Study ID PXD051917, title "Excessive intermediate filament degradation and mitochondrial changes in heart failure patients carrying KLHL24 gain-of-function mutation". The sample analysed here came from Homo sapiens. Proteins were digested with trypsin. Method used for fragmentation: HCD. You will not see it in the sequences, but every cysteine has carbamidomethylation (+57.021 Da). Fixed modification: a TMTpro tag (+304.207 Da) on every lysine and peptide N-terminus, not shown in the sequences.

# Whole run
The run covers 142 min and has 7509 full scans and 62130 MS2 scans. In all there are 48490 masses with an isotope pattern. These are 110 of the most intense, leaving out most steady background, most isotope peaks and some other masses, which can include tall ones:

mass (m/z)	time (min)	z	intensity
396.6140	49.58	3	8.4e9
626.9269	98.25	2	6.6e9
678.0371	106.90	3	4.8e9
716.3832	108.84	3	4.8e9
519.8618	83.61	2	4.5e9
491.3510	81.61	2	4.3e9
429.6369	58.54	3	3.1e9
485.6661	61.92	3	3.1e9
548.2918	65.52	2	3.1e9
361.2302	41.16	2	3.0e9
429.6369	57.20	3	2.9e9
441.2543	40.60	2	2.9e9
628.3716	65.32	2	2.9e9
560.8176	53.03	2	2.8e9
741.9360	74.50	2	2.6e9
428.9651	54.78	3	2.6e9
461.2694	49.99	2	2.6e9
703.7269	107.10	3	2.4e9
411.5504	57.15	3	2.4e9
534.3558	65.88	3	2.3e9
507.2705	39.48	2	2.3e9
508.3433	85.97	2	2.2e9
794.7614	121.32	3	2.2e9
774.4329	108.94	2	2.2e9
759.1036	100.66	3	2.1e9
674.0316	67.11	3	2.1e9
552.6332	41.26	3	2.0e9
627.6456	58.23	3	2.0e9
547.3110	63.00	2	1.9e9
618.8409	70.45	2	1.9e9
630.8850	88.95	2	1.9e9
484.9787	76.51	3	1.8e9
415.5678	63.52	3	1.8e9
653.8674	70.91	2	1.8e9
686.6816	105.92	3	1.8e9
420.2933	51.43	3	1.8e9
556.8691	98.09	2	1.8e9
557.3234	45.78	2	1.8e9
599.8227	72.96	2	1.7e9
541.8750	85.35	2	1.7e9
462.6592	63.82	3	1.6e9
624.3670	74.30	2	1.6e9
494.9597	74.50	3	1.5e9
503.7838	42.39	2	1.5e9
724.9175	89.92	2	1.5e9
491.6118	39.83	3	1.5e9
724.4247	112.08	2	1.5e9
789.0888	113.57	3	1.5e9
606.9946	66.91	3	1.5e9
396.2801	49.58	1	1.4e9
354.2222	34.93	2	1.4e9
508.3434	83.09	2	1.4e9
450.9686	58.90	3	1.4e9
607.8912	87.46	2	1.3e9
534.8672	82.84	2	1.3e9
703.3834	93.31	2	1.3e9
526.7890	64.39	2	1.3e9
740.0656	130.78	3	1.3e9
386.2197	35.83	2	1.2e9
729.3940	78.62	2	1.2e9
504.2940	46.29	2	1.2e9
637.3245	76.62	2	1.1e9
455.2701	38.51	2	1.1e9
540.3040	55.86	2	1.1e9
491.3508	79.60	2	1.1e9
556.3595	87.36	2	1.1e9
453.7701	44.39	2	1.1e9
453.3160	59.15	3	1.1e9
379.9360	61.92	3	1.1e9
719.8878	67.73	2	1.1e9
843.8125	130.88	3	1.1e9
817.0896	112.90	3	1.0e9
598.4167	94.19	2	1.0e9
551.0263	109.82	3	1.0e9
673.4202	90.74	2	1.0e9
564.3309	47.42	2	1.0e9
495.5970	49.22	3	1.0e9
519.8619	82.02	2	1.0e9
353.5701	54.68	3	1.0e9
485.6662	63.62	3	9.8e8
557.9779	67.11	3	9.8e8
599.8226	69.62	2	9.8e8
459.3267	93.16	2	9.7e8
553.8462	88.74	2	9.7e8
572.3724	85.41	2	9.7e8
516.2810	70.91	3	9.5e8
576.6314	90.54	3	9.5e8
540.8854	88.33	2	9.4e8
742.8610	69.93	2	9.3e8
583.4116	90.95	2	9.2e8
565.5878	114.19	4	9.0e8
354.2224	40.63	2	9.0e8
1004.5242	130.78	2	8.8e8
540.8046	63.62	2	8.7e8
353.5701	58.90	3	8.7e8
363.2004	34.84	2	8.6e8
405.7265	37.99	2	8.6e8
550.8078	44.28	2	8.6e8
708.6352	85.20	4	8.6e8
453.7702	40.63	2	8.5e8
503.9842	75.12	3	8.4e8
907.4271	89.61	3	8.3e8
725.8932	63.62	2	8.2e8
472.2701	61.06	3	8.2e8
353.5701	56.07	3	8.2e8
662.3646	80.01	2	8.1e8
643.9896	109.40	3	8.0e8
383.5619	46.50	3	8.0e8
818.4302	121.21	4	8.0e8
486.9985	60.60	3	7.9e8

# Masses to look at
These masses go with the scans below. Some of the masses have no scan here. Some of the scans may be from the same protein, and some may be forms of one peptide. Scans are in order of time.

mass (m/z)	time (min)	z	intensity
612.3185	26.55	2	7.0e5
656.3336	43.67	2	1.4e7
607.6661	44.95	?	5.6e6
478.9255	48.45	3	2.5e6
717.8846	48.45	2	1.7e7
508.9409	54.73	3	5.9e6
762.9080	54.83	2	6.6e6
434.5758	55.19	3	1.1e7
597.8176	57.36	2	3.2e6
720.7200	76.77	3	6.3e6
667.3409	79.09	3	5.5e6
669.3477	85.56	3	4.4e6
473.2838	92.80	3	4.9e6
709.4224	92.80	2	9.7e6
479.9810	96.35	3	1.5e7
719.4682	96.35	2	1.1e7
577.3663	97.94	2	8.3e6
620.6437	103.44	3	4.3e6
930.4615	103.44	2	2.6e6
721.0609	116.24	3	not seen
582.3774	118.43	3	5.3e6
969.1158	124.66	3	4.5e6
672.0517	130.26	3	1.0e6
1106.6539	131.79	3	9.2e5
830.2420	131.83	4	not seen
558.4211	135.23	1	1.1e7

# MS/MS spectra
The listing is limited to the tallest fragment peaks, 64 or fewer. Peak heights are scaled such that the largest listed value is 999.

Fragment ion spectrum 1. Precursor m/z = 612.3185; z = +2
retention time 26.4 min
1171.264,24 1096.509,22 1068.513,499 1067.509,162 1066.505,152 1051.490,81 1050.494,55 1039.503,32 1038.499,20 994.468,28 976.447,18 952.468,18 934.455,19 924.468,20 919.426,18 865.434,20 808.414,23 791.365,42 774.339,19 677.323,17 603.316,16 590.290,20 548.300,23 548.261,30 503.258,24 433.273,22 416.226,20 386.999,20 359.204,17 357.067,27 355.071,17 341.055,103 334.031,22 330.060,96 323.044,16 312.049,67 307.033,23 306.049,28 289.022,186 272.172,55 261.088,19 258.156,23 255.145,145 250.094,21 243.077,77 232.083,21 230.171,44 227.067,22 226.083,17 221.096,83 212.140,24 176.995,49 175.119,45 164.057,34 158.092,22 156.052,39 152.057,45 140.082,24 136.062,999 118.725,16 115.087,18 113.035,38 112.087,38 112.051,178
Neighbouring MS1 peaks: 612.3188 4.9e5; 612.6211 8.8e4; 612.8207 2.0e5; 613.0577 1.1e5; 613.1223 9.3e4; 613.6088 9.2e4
Peak assignments: y1 175.119, y2 272.172, y3 359.204, y4 416.226, y5 503.258, y6 590.290, y7 677.323, y8 791.365, b1 433.273, b5 808.414, b6 865.434, b7 952.468, y1-NH3 158.092, y2-NH3 255.145, y8-NH3 774.339, b7-H2O 934.455, a7 924.468, precursor-H2O²⁺ 603.316, imm. R-NH3 112.087
Best match: QNSSSGSPR - 90%
Protein: Mediator of RNA polymerase II transcription subunit 1 (MED1, Q15648)

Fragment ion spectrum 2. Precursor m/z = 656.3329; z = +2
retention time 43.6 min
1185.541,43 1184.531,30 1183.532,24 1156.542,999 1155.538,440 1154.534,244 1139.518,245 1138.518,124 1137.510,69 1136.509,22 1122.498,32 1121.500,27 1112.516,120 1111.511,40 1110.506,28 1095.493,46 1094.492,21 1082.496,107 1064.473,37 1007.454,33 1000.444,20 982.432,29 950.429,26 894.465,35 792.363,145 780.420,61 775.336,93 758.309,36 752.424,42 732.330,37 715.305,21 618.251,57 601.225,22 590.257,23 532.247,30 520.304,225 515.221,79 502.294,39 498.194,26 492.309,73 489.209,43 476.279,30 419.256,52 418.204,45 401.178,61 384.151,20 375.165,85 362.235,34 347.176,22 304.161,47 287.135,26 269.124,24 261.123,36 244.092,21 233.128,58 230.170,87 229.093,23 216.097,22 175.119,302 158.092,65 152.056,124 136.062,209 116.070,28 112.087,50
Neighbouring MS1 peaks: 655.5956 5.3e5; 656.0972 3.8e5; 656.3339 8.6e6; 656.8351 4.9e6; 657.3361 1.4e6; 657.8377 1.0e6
Peak assignments: y1 175.119, y2 304.161, y3 418.204, y4 532.247, y6 792.363, y8 950.429, b1 362.235, b2 419.256, b3 520.304, b5 780.420, b6 894.465, y1-NH3 158.092, y2-NH3 287.135, y3-NH3 401.178, y4-NH3 515.221, y6-NH3 775.336, b3-H2O 502.294, a3 492.309, a5 752.424, internal PYN 375.165, internal PYNN 489.209, internal PYNNE 618.251, imm. R-NH3 112.087
Best match: GGTPYNNER - 99%
Protein: Cation-independent mannose-6-phosphate receptor (IGF2R, P11717)

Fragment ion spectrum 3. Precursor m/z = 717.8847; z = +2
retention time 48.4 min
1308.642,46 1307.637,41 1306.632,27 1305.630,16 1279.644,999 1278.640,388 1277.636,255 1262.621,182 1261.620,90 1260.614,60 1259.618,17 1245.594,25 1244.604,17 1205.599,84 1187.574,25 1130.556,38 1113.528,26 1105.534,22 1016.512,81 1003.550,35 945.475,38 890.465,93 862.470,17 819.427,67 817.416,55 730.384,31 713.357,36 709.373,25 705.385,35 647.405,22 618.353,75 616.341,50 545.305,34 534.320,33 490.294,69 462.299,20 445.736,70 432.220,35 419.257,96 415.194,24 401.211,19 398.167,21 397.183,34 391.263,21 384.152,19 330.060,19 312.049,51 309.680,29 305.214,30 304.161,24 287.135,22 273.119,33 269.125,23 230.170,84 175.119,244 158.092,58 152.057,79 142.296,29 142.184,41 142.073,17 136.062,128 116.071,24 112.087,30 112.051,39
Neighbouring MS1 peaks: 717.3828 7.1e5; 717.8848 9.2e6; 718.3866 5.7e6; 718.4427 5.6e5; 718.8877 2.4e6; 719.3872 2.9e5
Peak assignments: y1 175.119, y2 304.161, y3 432.220, y4 545.305, y5 616.341, y6 730.384, y7 817.416, y8 945.475, y9 1016.512, b1 419.257, b2 490.294, b3 618.353, b4 705.385, b5 819.427, b6 890.465, b7 1003.550, y1-NH3 158.092, y2-NH3 287.135, y3-NH3 415.194, y6-NH3 713.357, a1 391.263, a2 462.299, a6 862.470, precursor-NH3²⁺ 709.373, internal SNA 273.119, imm. R-NH3 112.087, whole tag 305.214
Best match: NAQSNALQER - 99%
Protein: Cation-independent mannose-6-phosphate receptor (IGF2R, P11717)

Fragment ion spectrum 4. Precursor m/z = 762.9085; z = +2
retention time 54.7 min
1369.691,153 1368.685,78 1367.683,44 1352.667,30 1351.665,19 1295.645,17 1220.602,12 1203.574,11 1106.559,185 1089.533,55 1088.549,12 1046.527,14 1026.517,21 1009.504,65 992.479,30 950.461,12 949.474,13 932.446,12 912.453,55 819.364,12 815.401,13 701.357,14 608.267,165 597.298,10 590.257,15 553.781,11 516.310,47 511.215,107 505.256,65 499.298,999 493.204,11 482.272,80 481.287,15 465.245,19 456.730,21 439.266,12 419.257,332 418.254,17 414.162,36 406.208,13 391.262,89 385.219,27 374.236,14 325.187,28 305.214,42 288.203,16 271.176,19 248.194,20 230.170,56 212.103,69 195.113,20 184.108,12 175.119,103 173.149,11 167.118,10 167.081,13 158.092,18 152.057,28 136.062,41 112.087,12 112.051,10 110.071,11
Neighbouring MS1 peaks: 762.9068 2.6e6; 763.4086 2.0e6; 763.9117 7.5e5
Peak assignments: y1 175.119, y2 288.203, y4 499.298, y6 701.357, y7 815.401, y8 912.453, y8²⁺ 456.730, y9 1009.504, y9²⁺ 505.256, y10 1106.559, y10²⁺ 553.781, b1 419.257, b2 516.310, b7 1026.517, y1-NH3 158.092, y2-NH3 271.176, y3-NH3 385.219, y4-H2O 481.287, y4-NH3 482.272, y5-NH3 597.298, y9-NH3 992.479, y10-H2O 1088.549, y10-NH3 1089.533, a1 391.262, internal PP-CO 167.118, internal PN-CO 184.108, internal PP 195.113, internal PN 212.103, internal PNL 325.187, internal PPPN 406.208, internal PNSD 414.162, internal PPNSD 511.215, internal PPPNSD 608.267, imm. R-NH3 112.087, whole tag 305.214
Best match: NPPPNSDPNLR - 99%
Protein: Far upstream element-binding protein 3 (FUBP3, Q96I24)

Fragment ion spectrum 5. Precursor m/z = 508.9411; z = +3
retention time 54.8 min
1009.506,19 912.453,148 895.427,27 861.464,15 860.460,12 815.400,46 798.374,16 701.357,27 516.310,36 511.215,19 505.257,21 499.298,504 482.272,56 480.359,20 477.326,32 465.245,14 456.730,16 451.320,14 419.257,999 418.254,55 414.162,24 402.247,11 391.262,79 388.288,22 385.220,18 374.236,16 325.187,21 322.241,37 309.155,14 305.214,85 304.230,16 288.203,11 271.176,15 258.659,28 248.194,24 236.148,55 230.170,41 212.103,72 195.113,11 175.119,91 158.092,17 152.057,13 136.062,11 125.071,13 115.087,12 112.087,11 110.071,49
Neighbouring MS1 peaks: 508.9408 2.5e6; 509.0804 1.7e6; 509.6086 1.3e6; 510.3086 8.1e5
Same neutral mass as scan 4, in a different charge state and at about the same time. The peaks in common include that scan's y2, y4, y6, y7, y8, y8²⁺, y9 and y9²⁺.
Peak assignments: y1 175.119, y2 288.203, y3 402.247, y4 499.298, y6 701.357, y7 815.400, y8 912.453, y8²⁺ 456.730, y9 1009.506, y9²⁺ 505.257, b1 419.257, b2 516.310, y1-NH3 158.092, y2-NH3 271.176, y3-NH3 385.220, y4-NH3 482.272, y7-NH3 798.374, y8-NH3 895.427, a1 391.262, internal PP 195.113, internal PN 212.103, internal PPN 309.155, internal PNL 325.187, internal PNSD 414.162, internal PPNSD 511.215, imm. R-NH3 112.087, whole tag 305.214
Best match: NPPPNSDPNLR - 99%
Protein: Far upstream element-binding protein 3 (FUBP3, Q96I24)

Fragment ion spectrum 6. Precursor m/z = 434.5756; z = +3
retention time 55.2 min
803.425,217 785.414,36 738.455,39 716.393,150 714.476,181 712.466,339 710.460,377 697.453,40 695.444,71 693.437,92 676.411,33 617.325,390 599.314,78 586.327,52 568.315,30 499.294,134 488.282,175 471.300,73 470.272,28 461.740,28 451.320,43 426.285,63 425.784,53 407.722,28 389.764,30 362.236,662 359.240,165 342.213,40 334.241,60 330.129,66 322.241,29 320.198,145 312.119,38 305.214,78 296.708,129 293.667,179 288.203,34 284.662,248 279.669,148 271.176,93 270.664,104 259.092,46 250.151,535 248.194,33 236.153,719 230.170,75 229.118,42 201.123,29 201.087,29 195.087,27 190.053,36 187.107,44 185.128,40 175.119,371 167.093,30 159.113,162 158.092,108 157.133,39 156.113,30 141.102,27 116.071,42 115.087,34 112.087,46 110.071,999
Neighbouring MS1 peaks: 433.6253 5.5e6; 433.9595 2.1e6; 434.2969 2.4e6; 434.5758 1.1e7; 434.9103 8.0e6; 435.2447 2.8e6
Peak assignments: y1 175.119, y2 288.203, y3 359.240, y4 488.282, y5 617.325, y6 716.393, y7 803.425, b1 362.236, b2 499.294, b2²⁺ 250.151, b3 586.327, b3²⁺ 293.667, b5²⁺ 407.722, y1-NH3 158.092, y2-NH3 271.176, y3-NH3 342.213, y4-H2O 470.272, y5-H2O 599.314, y7-H2O 785.414, y8-H2O²⁺ 461.740, b3-H2O 568.315, b3-H2O²⁺ 284.662, a1 334.241, a2 471.300, internal AL-CO 157.133, internal SV-CO 159.113, internal AL 185.128, internal SV 187.107, internal EA 201.087, internal VE-CO 201.123, internal VE 229.118, internal EE 259.092, internal EEA-H2O 312.119, internal EEA 330.129, imm. H 110.071, imm. R-NH3 112.087, whole tag 305.214
Best match: GHSVEEALR - 99%
Protein: Epiplakin (EPPK1, P58107)

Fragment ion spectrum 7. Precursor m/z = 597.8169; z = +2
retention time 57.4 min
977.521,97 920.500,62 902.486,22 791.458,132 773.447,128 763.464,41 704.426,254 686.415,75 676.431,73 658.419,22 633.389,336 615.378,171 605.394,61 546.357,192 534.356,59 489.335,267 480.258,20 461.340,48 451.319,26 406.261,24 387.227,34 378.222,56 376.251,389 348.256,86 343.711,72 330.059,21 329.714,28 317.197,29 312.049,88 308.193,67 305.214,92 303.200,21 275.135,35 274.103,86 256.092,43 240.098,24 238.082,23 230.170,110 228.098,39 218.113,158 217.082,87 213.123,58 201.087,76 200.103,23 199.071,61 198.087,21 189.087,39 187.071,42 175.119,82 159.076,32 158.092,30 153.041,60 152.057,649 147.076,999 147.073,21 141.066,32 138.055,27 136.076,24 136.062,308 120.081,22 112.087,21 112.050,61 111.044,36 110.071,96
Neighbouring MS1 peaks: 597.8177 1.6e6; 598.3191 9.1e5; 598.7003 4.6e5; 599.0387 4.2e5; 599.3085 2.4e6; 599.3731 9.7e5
Peak assignments: y1 147.076, y2 218.113, y3 275.135, b1 376.251, b2 489.335, b3 546.357, b4 633.389, b5 704.426, b6 791.458, b7 920.500, b8 977.521, y2-H2O 200.103, y2-NH3 201.087, b4-H2O 615.378, b5-H2O 686.415, b6-H2O 773.447, b7-H2O 902.486, a1 348.256, a2 461.340, a4 605.394, a5 676.431, a6 763.464, internal SA-H2O 141.066, internal SA 159.076, internal EG 187.071, internal SE-CO 189.087, internal SE-H2O 199.071, internal SE 217.082, internal SEG-H2O 256.092, internal SEG 274.103, whole tag 305.214
Best match: AIGSASEGAQ - 99%
Protein: Proteasome subunit alpha type-5 (PSMA5, P28066)

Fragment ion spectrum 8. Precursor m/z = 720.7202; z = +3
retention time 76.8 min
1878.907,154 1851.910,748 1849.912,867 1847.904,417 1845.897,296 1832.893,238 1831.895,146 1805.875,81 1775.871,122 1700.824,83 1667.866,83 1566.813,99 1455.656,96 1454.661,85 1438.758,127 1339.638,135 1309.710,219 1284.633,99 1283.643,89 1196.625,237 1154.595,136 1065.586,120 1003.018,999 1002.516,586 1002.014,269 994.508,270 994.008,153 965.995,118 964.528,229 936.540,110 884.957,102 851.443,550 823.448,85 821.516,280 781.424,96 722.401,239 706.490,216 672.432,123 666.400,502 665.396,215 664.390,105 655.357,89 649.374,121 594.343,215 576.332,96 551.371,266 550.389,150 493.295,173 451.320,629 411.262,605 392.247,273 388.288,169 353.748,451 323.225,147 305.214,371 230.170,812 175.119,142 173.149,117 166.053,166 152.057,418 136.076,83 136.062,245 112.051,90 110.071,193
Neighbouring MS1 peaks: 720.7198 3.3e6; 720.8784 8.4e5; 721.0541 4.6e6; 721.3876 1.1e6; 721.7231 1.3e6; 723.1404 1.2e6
Peak assignments: y1 451.320, y2 550.389, y3 706.490, y3²⁺ 353.748, y4 821.516, y4²⁺ 411.262, y5 936.540, y6 1065.586, y7 1196.625, y8 1309.710, y8²⁺ 655.357, y9 1438.758, y10 1566.813, y11 1667.866, y12²⁺ 884.957, b1 392.247, b2 493.295, b3 594.343, b4 722.401, b5 851.443, b6 964.528, b9 1339.638, b10 1454.661, b3-H2O 576.332, a5 823.448, whole tag 305.214, b10+i 1455.656
Best match: STTQELMEDDRVK - 99%
Protein: Epiplakin (EPPK1, P58107)

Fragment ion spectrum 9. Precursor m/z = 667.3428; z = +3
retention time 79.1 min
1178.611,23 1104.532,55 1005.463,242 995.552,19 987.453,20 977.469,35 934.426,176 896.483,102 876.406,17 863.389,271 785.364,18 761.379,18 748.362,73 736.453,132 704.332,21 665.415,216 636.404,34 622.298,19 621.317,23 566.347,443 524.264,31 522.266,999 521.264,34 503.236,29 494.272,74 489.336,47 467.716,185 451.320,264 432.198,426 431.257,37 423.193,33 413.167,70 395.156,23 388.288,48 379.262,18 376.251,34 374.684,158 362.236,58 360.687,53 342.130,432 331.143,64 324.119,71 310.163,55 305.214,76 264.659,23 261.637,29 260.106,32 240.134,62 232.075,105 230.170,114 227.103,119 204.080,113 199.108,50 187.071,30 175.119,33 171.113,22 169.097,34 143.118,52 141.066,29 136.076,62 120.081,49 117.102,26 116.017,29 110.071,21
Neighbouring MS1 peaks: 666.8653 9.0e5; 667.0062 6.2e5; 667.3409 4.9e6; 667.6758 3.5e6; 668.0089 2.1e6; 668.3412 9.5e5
Peak assignments: y1 451.320, y2 566.347, y3 665.415, y4 736.453, y5 896.483, y6 995.552, b1 362.236, b2 522.266, b4 748.362, b5 863.389, b6 934.426, b7 1005.463, b8 1104.532, b7-H2O 987.453, a2 494.272, a7 977.469, internal AV-CO 143.118, internal AV 171.113, internal DA 187.071, internal PE-CO 199.108, internal CA-CO 204.080, internal PE 227.103, internal CA 232.075, internal VC 260.106, internal PED-H2O 324.119, internal AVC 331.143, internal PED 342.130, internal PEDA 413.167, whole tag 305.214
Best match: GCPEDAAVCAVDK - 99%
Protein: Cation-independent mannose-6-phosphate receptor (IGF2R, P11717)

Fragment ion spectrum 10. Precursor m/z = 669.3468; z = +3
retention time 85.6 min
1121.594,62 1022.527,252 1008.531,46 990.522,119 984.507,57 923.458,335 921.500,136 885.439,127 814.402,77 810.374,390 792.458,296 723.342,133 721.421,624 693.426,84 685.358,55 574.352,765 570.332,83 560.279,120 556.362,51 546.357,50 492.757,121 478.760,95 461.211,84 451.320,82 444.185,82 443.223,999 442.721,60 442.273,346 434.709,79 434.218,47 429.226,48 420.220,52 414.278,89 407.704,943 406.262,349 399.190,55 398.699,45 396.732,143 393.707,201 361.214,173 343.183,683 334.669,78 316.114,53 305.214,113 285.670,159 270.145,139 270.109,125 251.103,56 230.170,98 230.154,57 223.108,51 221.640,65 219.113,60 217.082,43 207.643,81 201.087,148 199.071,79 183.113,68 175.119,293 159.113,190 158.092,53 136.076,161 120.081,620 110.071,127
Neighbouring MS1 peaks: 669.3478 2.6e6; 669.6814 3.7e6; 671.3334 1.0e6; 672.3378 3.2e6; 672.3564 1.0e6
Peak assignments: y1 175.119, y4 461.211, y5 560.279, y6 723.342, y7 810.374, y8 923.458, y9 1022.527, y10 1121.594, b1 442.273, b1²⁺ 221.640, b2 570.332, b2²⁺ 285.670, b3 685.358, b3²⁺ 343.183, b4 814.402, b4²⁺ 407.704, b5 885.439, b5²⁺ 443.223, b6 984.507, b6²⁺ 492.757, y1-NH3 158.092, y4-NH3 444.185, b3-NH3²⁺ 334.669, b4-H2O²⁺ 398.699, b4-NH3²⁺ 399.190, b5-H2O²⁺ 434.218, b5-NH3²⁺ 434.709, a1 414.278, internal EA 201.087, internal SY-CO 223.108, internal SY 251.103, internal DEA 316.114, imm. H 110.071, imm. Y 136.076, whole tag 305.214
Best match: HQDEAVVLSYVNGDR - 99%
Protein: Cation-independent mannose-6-phosphate receptor (IGF2R, P11717)

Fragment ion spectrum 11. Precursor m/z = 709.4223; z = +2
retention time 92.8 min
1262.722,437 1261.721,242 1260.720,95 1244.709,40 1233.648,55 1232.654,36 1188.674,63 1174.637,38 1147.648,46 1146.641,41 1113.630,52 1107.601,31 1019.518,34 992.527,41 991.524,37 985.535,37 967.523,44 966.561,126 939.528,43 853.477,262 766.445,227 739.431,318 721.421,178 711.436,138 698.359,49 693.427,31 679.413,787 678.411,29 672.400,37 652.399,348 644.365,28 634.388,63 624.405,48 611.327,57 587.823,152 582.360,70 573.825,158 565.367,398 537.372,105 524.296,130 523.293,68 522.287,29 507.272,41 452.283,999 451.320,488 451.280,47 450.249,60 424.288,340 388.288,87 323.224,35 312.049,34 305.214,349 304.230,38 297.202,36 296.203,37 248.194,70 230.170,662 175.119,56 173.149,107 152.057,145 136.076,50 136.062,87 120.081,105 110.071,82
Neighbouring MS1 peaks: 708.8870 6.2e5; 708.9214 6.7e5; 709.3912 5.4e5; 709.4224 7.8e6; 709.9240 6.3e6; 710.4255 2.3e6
Peak assignments: y1 451.320, y2 582.360, y3 679.413, y4 766.445, y5 853.477, y6 966.561, b1 452.283, b2 565.367, b3 652.399, b4 739.431, b6 967.523, b3-H2O 634.388, b4-H2O 721.421, a1 424.288, a2 537.372, a3 624.405, a4 711.436, a6 939.528, imm. F 120.081, whole tag 305.214
Best match: FISSPMK - 99%
Protein: Cation-independent mannose-6-phosphate receptor (IGF2R, P11717)

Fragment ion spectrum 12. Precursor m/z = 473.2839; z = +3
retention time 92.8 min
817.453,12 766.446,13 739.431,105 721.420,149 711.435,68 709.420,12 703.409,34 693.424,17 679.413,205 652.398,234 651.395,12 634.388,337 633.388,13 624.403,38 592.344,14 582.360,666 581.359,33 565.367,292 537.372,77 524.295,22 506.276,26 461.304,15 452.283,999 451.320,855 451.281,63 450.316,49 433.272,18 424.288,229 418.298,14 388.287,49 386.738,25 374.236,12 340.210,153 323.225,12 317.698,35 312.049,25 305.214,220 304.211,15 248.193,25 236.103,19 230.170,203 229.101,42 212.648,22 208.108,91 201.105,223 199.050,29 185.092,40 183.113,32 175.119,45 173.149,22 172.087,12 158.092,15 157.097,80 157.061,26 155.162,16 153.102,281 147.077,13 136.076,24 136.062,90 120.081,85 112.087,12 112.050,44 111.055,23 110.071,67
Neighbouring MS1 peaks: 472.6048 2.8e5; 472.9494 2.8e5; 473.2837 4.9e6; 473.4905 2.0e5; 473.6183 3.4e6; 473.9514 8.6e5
The same neutral mass as scan 11, at another charge and at about the same time. The peaks in common include that scan's b1, b2, b3, b4, y1, y2, y3 and y4.
Peak assignments: y1 451.320, y2 582.360, y3 679.413, y3²⁺ 340.210, y4 766.446, b1 452.283, b2 565.367, b3 652.398, b4 739.431, b3-H2O 634.388, b4-H2O 721.420, a1 424.288, a2 537.372, a3 624.403, a4 711.435, precursor²⁺ 709.420, internal SP-CO 157.097, internal SP 185.092, internal PM-CO 201.105, internal PM 229.101, imm. F 120.081, whole tag 305.214
Best match: FISSPMK - 98%
Protein: Cation-independent mannose-6-phosphate receptor (IGF2R, P11717)

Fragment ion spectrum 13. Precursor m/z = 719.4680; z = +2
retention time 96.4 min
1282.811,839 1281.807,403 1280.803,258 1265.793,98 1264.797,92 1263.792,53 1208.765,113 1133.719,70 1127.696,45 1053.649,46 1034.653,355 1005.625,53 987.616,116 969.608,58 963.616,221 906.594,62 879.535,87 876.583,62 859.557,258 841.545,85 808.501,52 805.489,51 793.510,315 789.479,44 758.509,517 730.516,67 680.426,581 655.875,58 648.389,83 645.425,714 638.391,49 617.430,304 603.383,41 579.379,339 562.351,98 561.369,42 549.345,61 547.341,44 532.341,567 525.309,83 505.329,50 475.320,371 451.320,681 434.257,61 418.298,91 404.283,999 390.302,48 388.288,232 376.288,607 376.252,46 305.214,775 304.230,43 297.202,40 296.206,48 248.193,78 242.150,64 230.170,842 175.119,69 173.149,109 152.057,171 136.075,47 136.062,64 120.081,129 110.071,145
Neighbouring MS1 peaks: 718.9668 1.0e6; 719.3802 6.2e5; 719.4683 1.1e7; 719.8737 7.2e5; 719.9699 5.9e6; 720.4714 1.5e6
Peak assignments: y1 451.320, y2 579.379, y3 680.426, y4 793.510, y5 906.594, y6 963.616, y7 1034.653, b1 404.283, b2 475.320, b3 532.341, b4 645.425, b5 758.509, b6 859.557, b7 987.616, y2-H2O 561.369, y2-NH3 562.351, b6-H2O 841.545, b7-H2O 969.608, a1 376.288, a4 617.430, a5 730.516, internal AGL 242.150, whole tag 305.214
Best match: VAGLLTQK - 99%
Protein: Cation-independent mannose-6-phosphate receptor (IGF2R, P11717)

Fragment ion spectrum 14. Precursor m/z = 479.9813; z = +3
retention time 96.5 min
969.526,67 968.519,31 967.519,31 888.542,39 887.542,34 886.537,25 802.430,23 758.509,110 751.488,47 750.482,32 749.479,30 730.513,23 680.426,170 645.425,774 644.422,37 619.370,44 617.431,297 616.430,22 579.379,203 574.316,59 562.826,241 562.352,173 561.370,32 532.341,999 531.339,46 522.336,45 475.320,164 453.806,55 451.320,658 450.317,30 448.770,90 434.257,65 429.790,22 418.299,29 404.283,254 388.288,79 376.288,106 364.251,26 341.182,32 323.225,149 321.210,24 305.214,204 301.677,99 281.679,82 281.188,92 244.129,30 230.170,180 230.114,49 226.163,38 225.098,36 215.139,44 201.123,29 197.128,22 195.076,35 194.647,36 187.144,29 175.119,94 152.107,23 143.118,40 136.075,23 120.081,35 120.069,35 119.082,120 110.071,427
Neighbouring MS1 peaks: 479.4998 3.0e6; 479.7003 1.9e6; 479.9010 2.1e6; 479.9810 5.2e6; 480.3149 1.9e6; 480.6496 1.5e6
The same neutral mass as scan 13, at another charge and at about the same time. Recurring here: that scan's b1, b2, b3, b4, b5, y1, y2 and y3.
Peak assignments: y1 451.320, y1²⁺ 226.163, y2 579.379, y3 680.426, b1 404.283, b2 475.320, b3 532.341, b4 645.425, b5 758.509, y2-H2O 561.370, y2-NH3 562.352, y2-NH3²⁺ 281.679, a1 376.288, a4 617.431, a5 730.513, internal LT-CO 187.144, internal LT-H2O 197.128, internal LT 215.139, internal TQ 230.114, whole tag 305.214
Best match: VAGLLTQK - 99%
Protein: Cation-independent mannose-6-phosphate receptor (IGF2R, P11717)

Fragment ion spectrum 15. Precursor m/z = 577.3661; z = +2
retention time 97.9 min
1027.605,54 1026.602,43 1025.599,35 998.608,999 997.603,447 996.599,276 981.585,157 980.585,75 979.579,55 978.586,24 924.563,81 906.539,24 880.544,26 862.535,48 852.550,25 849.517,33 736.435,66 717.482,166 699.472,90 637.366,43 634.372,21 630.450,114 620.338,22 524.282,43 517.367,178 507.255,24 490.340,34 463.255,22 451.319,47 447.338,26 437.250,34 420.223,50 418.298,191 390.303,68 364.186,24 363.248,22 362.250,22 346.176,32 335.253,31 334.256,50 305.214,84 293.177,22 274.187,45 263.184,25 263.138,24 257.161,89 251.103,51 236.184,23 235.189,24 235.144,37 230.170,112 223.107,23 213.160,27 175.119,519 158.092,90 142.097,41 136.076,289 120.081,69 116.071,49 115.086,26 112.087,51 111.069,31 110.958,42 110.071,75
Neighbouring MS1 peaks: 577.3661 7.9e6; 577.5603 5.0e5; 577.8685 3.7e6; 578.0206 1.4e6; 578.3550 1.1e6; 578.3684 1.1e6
Peak assignments: y1 175.119, y2 274.187, y3 437.250, y4 524.282, y5 637.366, y6 736.435, b1 418.298, b2 517.367, b3 630.450, b4 717.482, b5 880.544, y1-NH3 158.092, y2-NH3 257.161, y3-NH3 420.223, y4-NH3 507.255, y5-NH3 620.338, b4-H2O 699.472, b5-H2O 862.535, a1 390.303, a5 852.550, internal LSY-H2O 346.176, internal LSY 364.186, internal VLSY 463.255, imm. R-NH3 112.087, imm. Y 136.076, whole tag 305.214
Best match: LVLSYVR - 90%; IVLSYVR - 10%
These differ only by I and L, which have the same mass.
Protein: Cation-independent mannose-6-phosphate receptor (IGF2R, P11717) (or a close relative)

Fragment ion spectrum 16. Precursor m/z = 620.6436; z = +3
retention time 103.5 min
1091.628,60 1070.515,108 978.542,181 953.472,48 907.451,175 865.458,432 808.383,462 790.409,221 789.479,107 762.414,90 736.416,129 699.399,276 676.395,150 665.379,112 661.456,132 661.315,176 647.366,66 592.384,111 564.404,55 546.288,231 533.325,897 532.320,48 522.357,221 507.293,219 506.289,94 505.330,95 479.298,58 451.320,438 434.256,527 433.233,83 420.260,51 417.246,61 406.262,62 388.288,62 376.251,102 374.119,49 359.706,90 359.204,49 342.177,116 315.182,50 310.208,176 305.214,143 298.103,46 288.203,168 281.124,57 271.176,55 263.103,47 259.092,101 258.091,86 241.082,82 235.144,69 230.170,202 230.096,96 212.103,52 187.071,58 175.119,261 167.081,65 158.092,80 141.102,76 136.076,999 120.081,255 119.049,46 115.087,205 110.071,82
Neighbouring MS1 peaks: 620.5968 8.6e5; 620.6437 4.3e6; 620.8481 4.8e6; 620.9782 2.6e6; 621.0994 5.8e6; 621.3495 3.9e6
Peak assignments: y1 175.119, y2 288.203, y3 417.246, y4 546.288, y5 661.315, y6 808.383, y7 907.451, y8 1070.515, b1 434.256, b2 533.325, b4 790.409, b5 953.472, y1-NH3 158.092, y2-NH3 271.176, a1 406.262, a2 505.330, a4 762.414, internal PC-CO 230.096, internal EE-H2O 241.082, internal PC 258.091, internal EE 259.092, internal FD 263.103, internal DEE 374.119, imm. F 120.081, imm. Y 136.076, whole tag 305.214
Best match: EVPCYVFDEELR - 99%
Protein: Cation-independent mannose-6-phosphate receptor (IGF2R, P11717)
Probably mixed in: ATSTAELLVQGEEEVPAK, 4+, precursor 620.85. Ions: y1 451.320, y2 522.357, b4 665.379, b5 736.416, b6 865.458, b7 978.542, b8 1091.628

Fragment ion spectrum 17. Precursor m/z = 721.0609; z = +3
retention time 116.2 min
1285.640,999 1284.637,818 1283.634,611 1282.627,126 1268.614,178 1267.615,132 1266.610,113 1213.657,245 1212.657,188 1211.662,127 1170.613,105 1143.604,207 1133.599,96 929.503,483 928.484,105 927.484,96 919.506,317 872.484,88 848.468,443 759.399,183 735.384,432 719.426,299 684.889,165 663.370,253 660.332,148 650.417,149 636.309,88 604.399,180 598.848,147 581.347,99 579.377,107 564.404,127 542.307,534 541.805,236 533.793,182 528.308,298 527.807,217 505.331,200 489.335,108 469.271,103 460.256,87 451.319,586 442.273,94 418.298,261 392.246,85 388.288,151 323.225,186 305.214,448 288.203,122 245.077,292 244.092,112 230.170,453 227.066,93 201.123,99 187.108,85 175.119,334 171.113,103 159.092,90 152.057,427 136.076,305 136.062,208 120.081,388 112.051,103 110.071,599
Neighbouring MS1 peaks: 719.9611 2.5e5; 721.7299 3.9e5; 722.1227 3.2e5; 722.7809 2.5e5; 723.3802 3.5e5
Peak assignments: y1 175.119, y2 288.203, y5 660.332, y6 759.399, y7 872.484, y8 929.503, y10 1143.604, b1 418.298, b2 505.331, b3 604.399, b4 719.426, b5 848.468, b6 919.506, b8 1133.599, whole tag 305.214
Best match: LSVDEAVDVGLVNEELR - 99%
Protein: Epiplakin (EPPK1, P58107)

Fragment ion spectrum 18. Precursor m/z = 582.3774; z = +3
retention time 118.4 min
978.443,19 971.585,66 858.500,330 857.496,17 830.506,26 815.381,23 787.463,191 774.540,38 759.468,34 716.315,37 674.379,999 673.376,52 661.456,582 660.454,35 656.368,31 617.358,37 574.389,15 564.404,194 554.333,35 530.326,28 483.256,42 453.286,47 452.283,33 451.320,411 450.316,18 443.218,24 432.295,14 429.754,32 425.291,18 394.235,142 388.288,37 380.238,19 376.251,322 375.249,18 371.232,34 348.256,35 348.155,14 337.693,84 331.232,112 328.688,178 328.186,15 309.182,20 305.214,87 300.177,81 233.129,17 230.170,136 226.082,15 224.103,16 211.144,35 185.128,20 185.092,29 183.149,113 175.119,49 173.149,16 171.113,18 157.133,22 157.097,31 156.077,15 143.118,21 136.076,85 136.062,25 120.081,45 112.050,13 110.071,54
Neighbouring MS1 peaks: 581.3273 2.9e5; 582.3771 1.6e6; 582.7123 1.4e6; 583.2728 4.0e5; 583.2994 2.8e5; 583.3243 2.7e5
Peak assignments: y1 451.320, y2 564.404, y3 661.456, y3²⁺ 331.232, y4 774.540, b1 376.251, b3 530.326, b4 617.358, b5 674.379, b6 787.463, b7 858.500, b8 971.585, b5-H2O 656.368, a1 348.256, a6 759.468, a7 830.506, internal GL-CO 143.118, internal LA-CO 157.133, internal GL 171.113, internal LP-CO 183.149, internal LA 185.128, internal LP 211.144, internal PGSGLA 483.256, whole tag 305.214
Best match: APGSGLALLPLK - 99%
Protein: Epiplakin (EPPK1, P58107)

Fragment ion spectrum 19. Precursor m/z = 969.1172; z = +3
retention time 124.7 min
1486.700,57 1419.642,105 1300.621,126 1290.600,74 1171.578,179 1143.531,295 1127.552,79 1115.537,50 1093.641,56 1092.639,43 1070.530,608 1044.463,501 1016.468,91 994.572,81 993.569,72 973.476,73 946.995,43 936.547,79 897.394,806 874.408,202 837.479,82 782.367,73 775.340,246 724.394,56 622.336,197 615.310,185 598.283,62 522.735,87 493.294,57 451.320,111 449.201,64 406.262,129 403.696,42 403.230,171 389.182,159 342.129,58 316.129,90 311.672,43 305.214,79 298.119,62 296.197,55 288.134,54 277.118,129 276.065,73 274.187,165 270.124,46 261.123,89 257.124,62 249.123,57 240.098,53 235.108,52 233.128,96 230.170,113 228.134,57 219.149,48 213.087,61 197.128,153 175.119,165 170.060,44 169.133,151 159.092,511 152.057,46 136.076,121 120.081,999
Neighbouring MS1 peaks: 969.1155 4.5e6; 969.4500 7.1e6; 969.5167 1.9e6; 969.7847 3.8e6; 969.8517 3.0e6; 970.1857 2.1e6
Peak assignments: y1 175.119, y2 274.187, y3 403.230, y5 615.310, y6 775.340, y7 874.408, y8 973.476, y9 1070.530, y10 1171.578, y11 1300.621, y12 1486.700, b1 406.262, b2 493.294, b3 622.336, b4 782.367, b5 897.394, b6 1044.463, b7 1143.531, b8 1290.600, b9 1419.642, y5-NH3 598.283, a6 1016.468, a7 1115.537, internal PV-CO 169.133, internal PV 197.128, internal PD 213.087, internal FE-CO 249.123, internal CD 276.065, internal FE 277.118, internal EW-CO 288.134, internal PVV 296.197, internal EW-H2O 298.119, internal EW 316.129, internal PDE 342.129, imm. F 120.081, imm. W 159.092, whole tag 305.214
Best match: TSECDFVFEWETPVVCPDEVR - 99%
Protein: Cation-independent mannose-6-phosphate receptor (IGF2R, P11717)

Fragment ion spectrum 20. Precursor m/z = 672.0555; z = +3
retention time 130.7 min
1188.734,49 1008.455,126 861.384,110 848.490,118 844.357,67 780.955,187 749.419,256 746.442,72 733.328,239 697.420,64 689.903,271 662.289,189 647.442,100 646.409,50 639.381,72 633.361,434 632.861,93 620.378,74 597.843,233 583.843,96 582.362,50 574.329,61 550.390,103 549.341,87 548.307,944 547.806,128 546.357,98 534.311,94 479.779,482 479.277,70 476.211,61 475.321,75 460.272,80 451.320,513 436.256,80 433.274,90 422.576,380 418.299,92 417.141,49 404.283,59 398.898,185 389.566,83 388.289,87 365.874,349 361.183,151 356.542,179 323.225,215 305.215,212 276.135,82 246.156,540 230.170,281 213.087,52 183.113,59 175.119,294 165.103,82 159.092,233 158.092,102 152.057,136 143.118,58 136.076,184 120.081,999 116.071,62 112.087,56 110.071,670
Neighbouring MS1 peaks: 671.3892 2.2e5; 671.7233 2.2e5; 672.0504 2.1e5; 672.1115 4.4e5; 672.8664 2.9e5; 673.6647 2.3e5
Peak assignments: no assignments
Best match: none found

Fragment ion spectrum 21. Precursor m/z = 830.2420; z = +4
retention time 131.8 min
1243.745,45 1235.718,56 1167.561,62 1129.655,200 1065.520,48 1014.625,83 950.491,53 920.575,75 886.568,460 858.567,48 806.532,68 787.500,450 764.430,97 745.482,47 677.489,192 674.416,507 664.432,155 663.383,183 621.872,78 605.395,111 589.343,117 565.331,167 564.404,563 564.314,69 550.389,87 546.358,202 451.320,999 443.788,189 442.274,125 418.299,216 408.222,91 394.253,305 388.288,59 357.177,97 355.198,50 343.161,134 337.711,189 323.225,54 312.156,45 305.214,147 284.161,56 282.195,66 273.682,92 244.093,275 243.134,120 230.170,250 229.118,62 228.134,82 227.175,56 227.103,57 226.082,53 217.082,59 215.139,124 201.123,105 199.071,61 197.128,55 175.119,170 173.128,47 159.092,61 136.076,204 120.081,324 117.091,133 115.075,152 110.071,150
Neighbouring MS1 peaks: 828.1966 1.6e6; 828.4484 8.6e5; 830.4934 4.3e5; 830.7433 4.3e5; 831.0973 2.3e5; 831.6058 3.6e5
Peak assignments: y1 451.320, y2 564.404, y3 677.489, y4 806.532, y5 920.575, y8 1235.718, b1 418.299, b2 546.358, b3 674.416, b4 787.500, b5 886.568, b6 1014.625, b7 1129.655, internal SL-CO 173.128, internal LT-H2O 197.128, internal SL 201.123, internal LT 215.139, internal LL 227.175, internal VQ 228.134, internal DI 229.118, internal LE 243.134, internal QD 244.093, internal VQD 343.161, internal QDI 357.177, whole tag 305.214
Best match: IQQLVQDIASLTLLEISDLNELLK - 99%
Protein: Large ribosomal subunit protein bL12m (MRPL12, P52815)

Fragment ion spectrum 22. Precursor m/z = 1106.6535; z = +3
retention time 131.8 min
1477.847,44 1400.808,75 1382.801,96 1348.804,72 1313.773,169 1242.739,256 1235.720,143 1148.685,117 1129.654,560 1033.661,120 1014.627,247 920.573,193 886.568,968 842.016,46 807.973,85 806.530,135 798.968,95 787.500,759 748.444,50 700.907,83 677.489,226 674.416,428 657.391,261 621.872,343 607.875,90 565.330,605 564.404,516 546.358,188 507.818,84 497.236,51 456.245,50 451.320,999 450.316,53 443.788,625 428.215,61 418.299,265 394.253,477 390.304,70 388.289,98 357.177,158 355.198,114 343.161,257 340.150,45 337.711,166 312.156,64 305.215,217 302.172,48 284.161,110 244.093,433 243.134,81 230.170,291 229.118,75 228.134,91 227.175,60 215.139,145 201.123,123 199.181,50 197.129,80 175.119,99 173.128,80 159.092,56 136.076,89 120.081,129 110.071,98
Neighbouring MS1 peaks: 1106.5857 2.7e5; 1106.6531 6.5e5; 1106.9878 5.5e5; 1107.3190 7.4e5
The same neutral mass as scan 21, in a different charge state and at about the same time. Shared peaks include scan 21's b6, b7, y1, y2, y3, y4, y5 and y8.
Peak assignments: y1 451.320, y2 564.404, y3 677.489, y4 806.530, y5 920.573, y6 1033.661, y7 1148.685, y8 1235.720, y9 1348.804, y10 1477.847, b1 418.299, b2 546.358, b3 674.416, b4 787.500, b5 886.568, b6 1014.627, b7 1129.654, b8 1242.739, b9 1313.773, b10 1400.808, b3-NH3 657.391, b10-H2O 1382.801, a1 390.304, internal SL-CO 173.128, internal LT-H2O 197.129, internal LL-CO 199.181, internal SL 201.123, internal LT 215.139, internal LL 227.175, internal VQ 228.134, internal DI 229.118, internal LE 243.134, internal QD 244.093, internal SLT-H2O 284.161, internal SLT 302.172, internal VQD 343.161, internal QDI 357.177, internal QDIA 428.215, internal LVQD 456.245, whole tag 305.215
Best match: IQQLVQDIASLTLLEISDLNELLK - 99%
Protein: Large ribosomal subunit protein bL12m (MRPL12, P52815)

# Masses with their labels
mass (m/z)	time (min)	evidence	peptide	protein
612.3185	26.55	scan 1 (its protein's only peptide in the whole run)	QNSSSGSPR	MED1 (rests on one peptide)
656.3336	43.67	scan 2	GGTPYNNER	IGF2R
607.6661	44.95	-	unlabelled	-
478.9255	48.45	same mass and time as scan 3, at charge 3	NAQSNALQER	IGF2R
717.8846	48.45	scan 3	NAQSNALQER	IGF2R
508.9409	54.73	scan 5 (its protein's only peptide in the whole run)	NPPPNSDPNLR	FUBP3 (rests on one peptide)
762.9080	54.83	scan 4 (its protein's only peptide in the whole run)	NPPPNSDPNLR	FUBP3 (rests on one peptide)
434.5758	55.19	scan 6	GHSVEEALR	EPPK1
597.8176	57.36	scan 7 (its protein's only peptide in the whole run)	AIGSASEGAQ	PSMA5 (rests on one peptide)
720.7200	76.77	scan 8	STTQELMEDDRVK	EPPK1
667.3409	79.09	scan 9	GCPEDAAVCAVDK	IGF2R
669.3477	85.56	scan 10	HQDEAVVLSYVNGDR	IGF2R
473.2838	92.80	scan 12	FISSPMK	IGF2R
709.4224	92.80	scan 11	FISSPMK	IGF2R
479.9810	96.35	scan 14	VAGLLTQK	IGF2R
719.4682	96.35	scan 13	VAGLLTQK	IGF2R
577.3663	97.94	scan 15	LVLSYVR	IGF2R (or a close relative)
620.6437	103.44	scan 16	EVPCYVFDEELR	IGF2R
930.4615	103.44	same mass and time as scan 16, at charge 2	EVPCYVFDEELR	IGF2R
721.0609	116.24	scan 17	LSVDEAVDVGLVNEELR	EPPK1
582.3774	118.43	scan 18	APGSGLALLPLK	EPPK1
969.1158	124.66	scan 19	TSECDFVFEWETPVVCPDEVR	IGF2R
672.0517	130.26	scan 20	unlabelled	-
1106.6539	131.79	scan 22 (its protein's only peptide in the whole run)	IQQLVQDIASLTLLEISDLNELLK	MRPL12 (rests on one peptide)
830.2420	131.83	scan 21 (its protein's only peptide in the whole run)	IQQLVQDIASLTLLEISDLNELLK	MRPL12 (rests on one peptide)
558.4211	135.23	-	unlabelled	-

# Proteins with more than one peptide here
- Scans 2, 3, 9, 10, 11, 12, 13, 14, 15, 16 and 19: 9 peptides of Cation-independent mannose-6-phosphate receptor (IGF2R, P11717). These scans cover residues 171-182, 260-266, 530-542, 551-557, 711-719, 1294-1301, 1780-1800, 1878-1892 and 2437-2446 of its 2491 residues. 1 of the peptides could also come from a close relative.
- Scans 6, 8, 17 and 18: 4 peptides of Epiplakin (EPPK1, P58107). These scans cover residues 221-232, 661-669, 1949-1965 and 2205-2217 of its 5088 residues.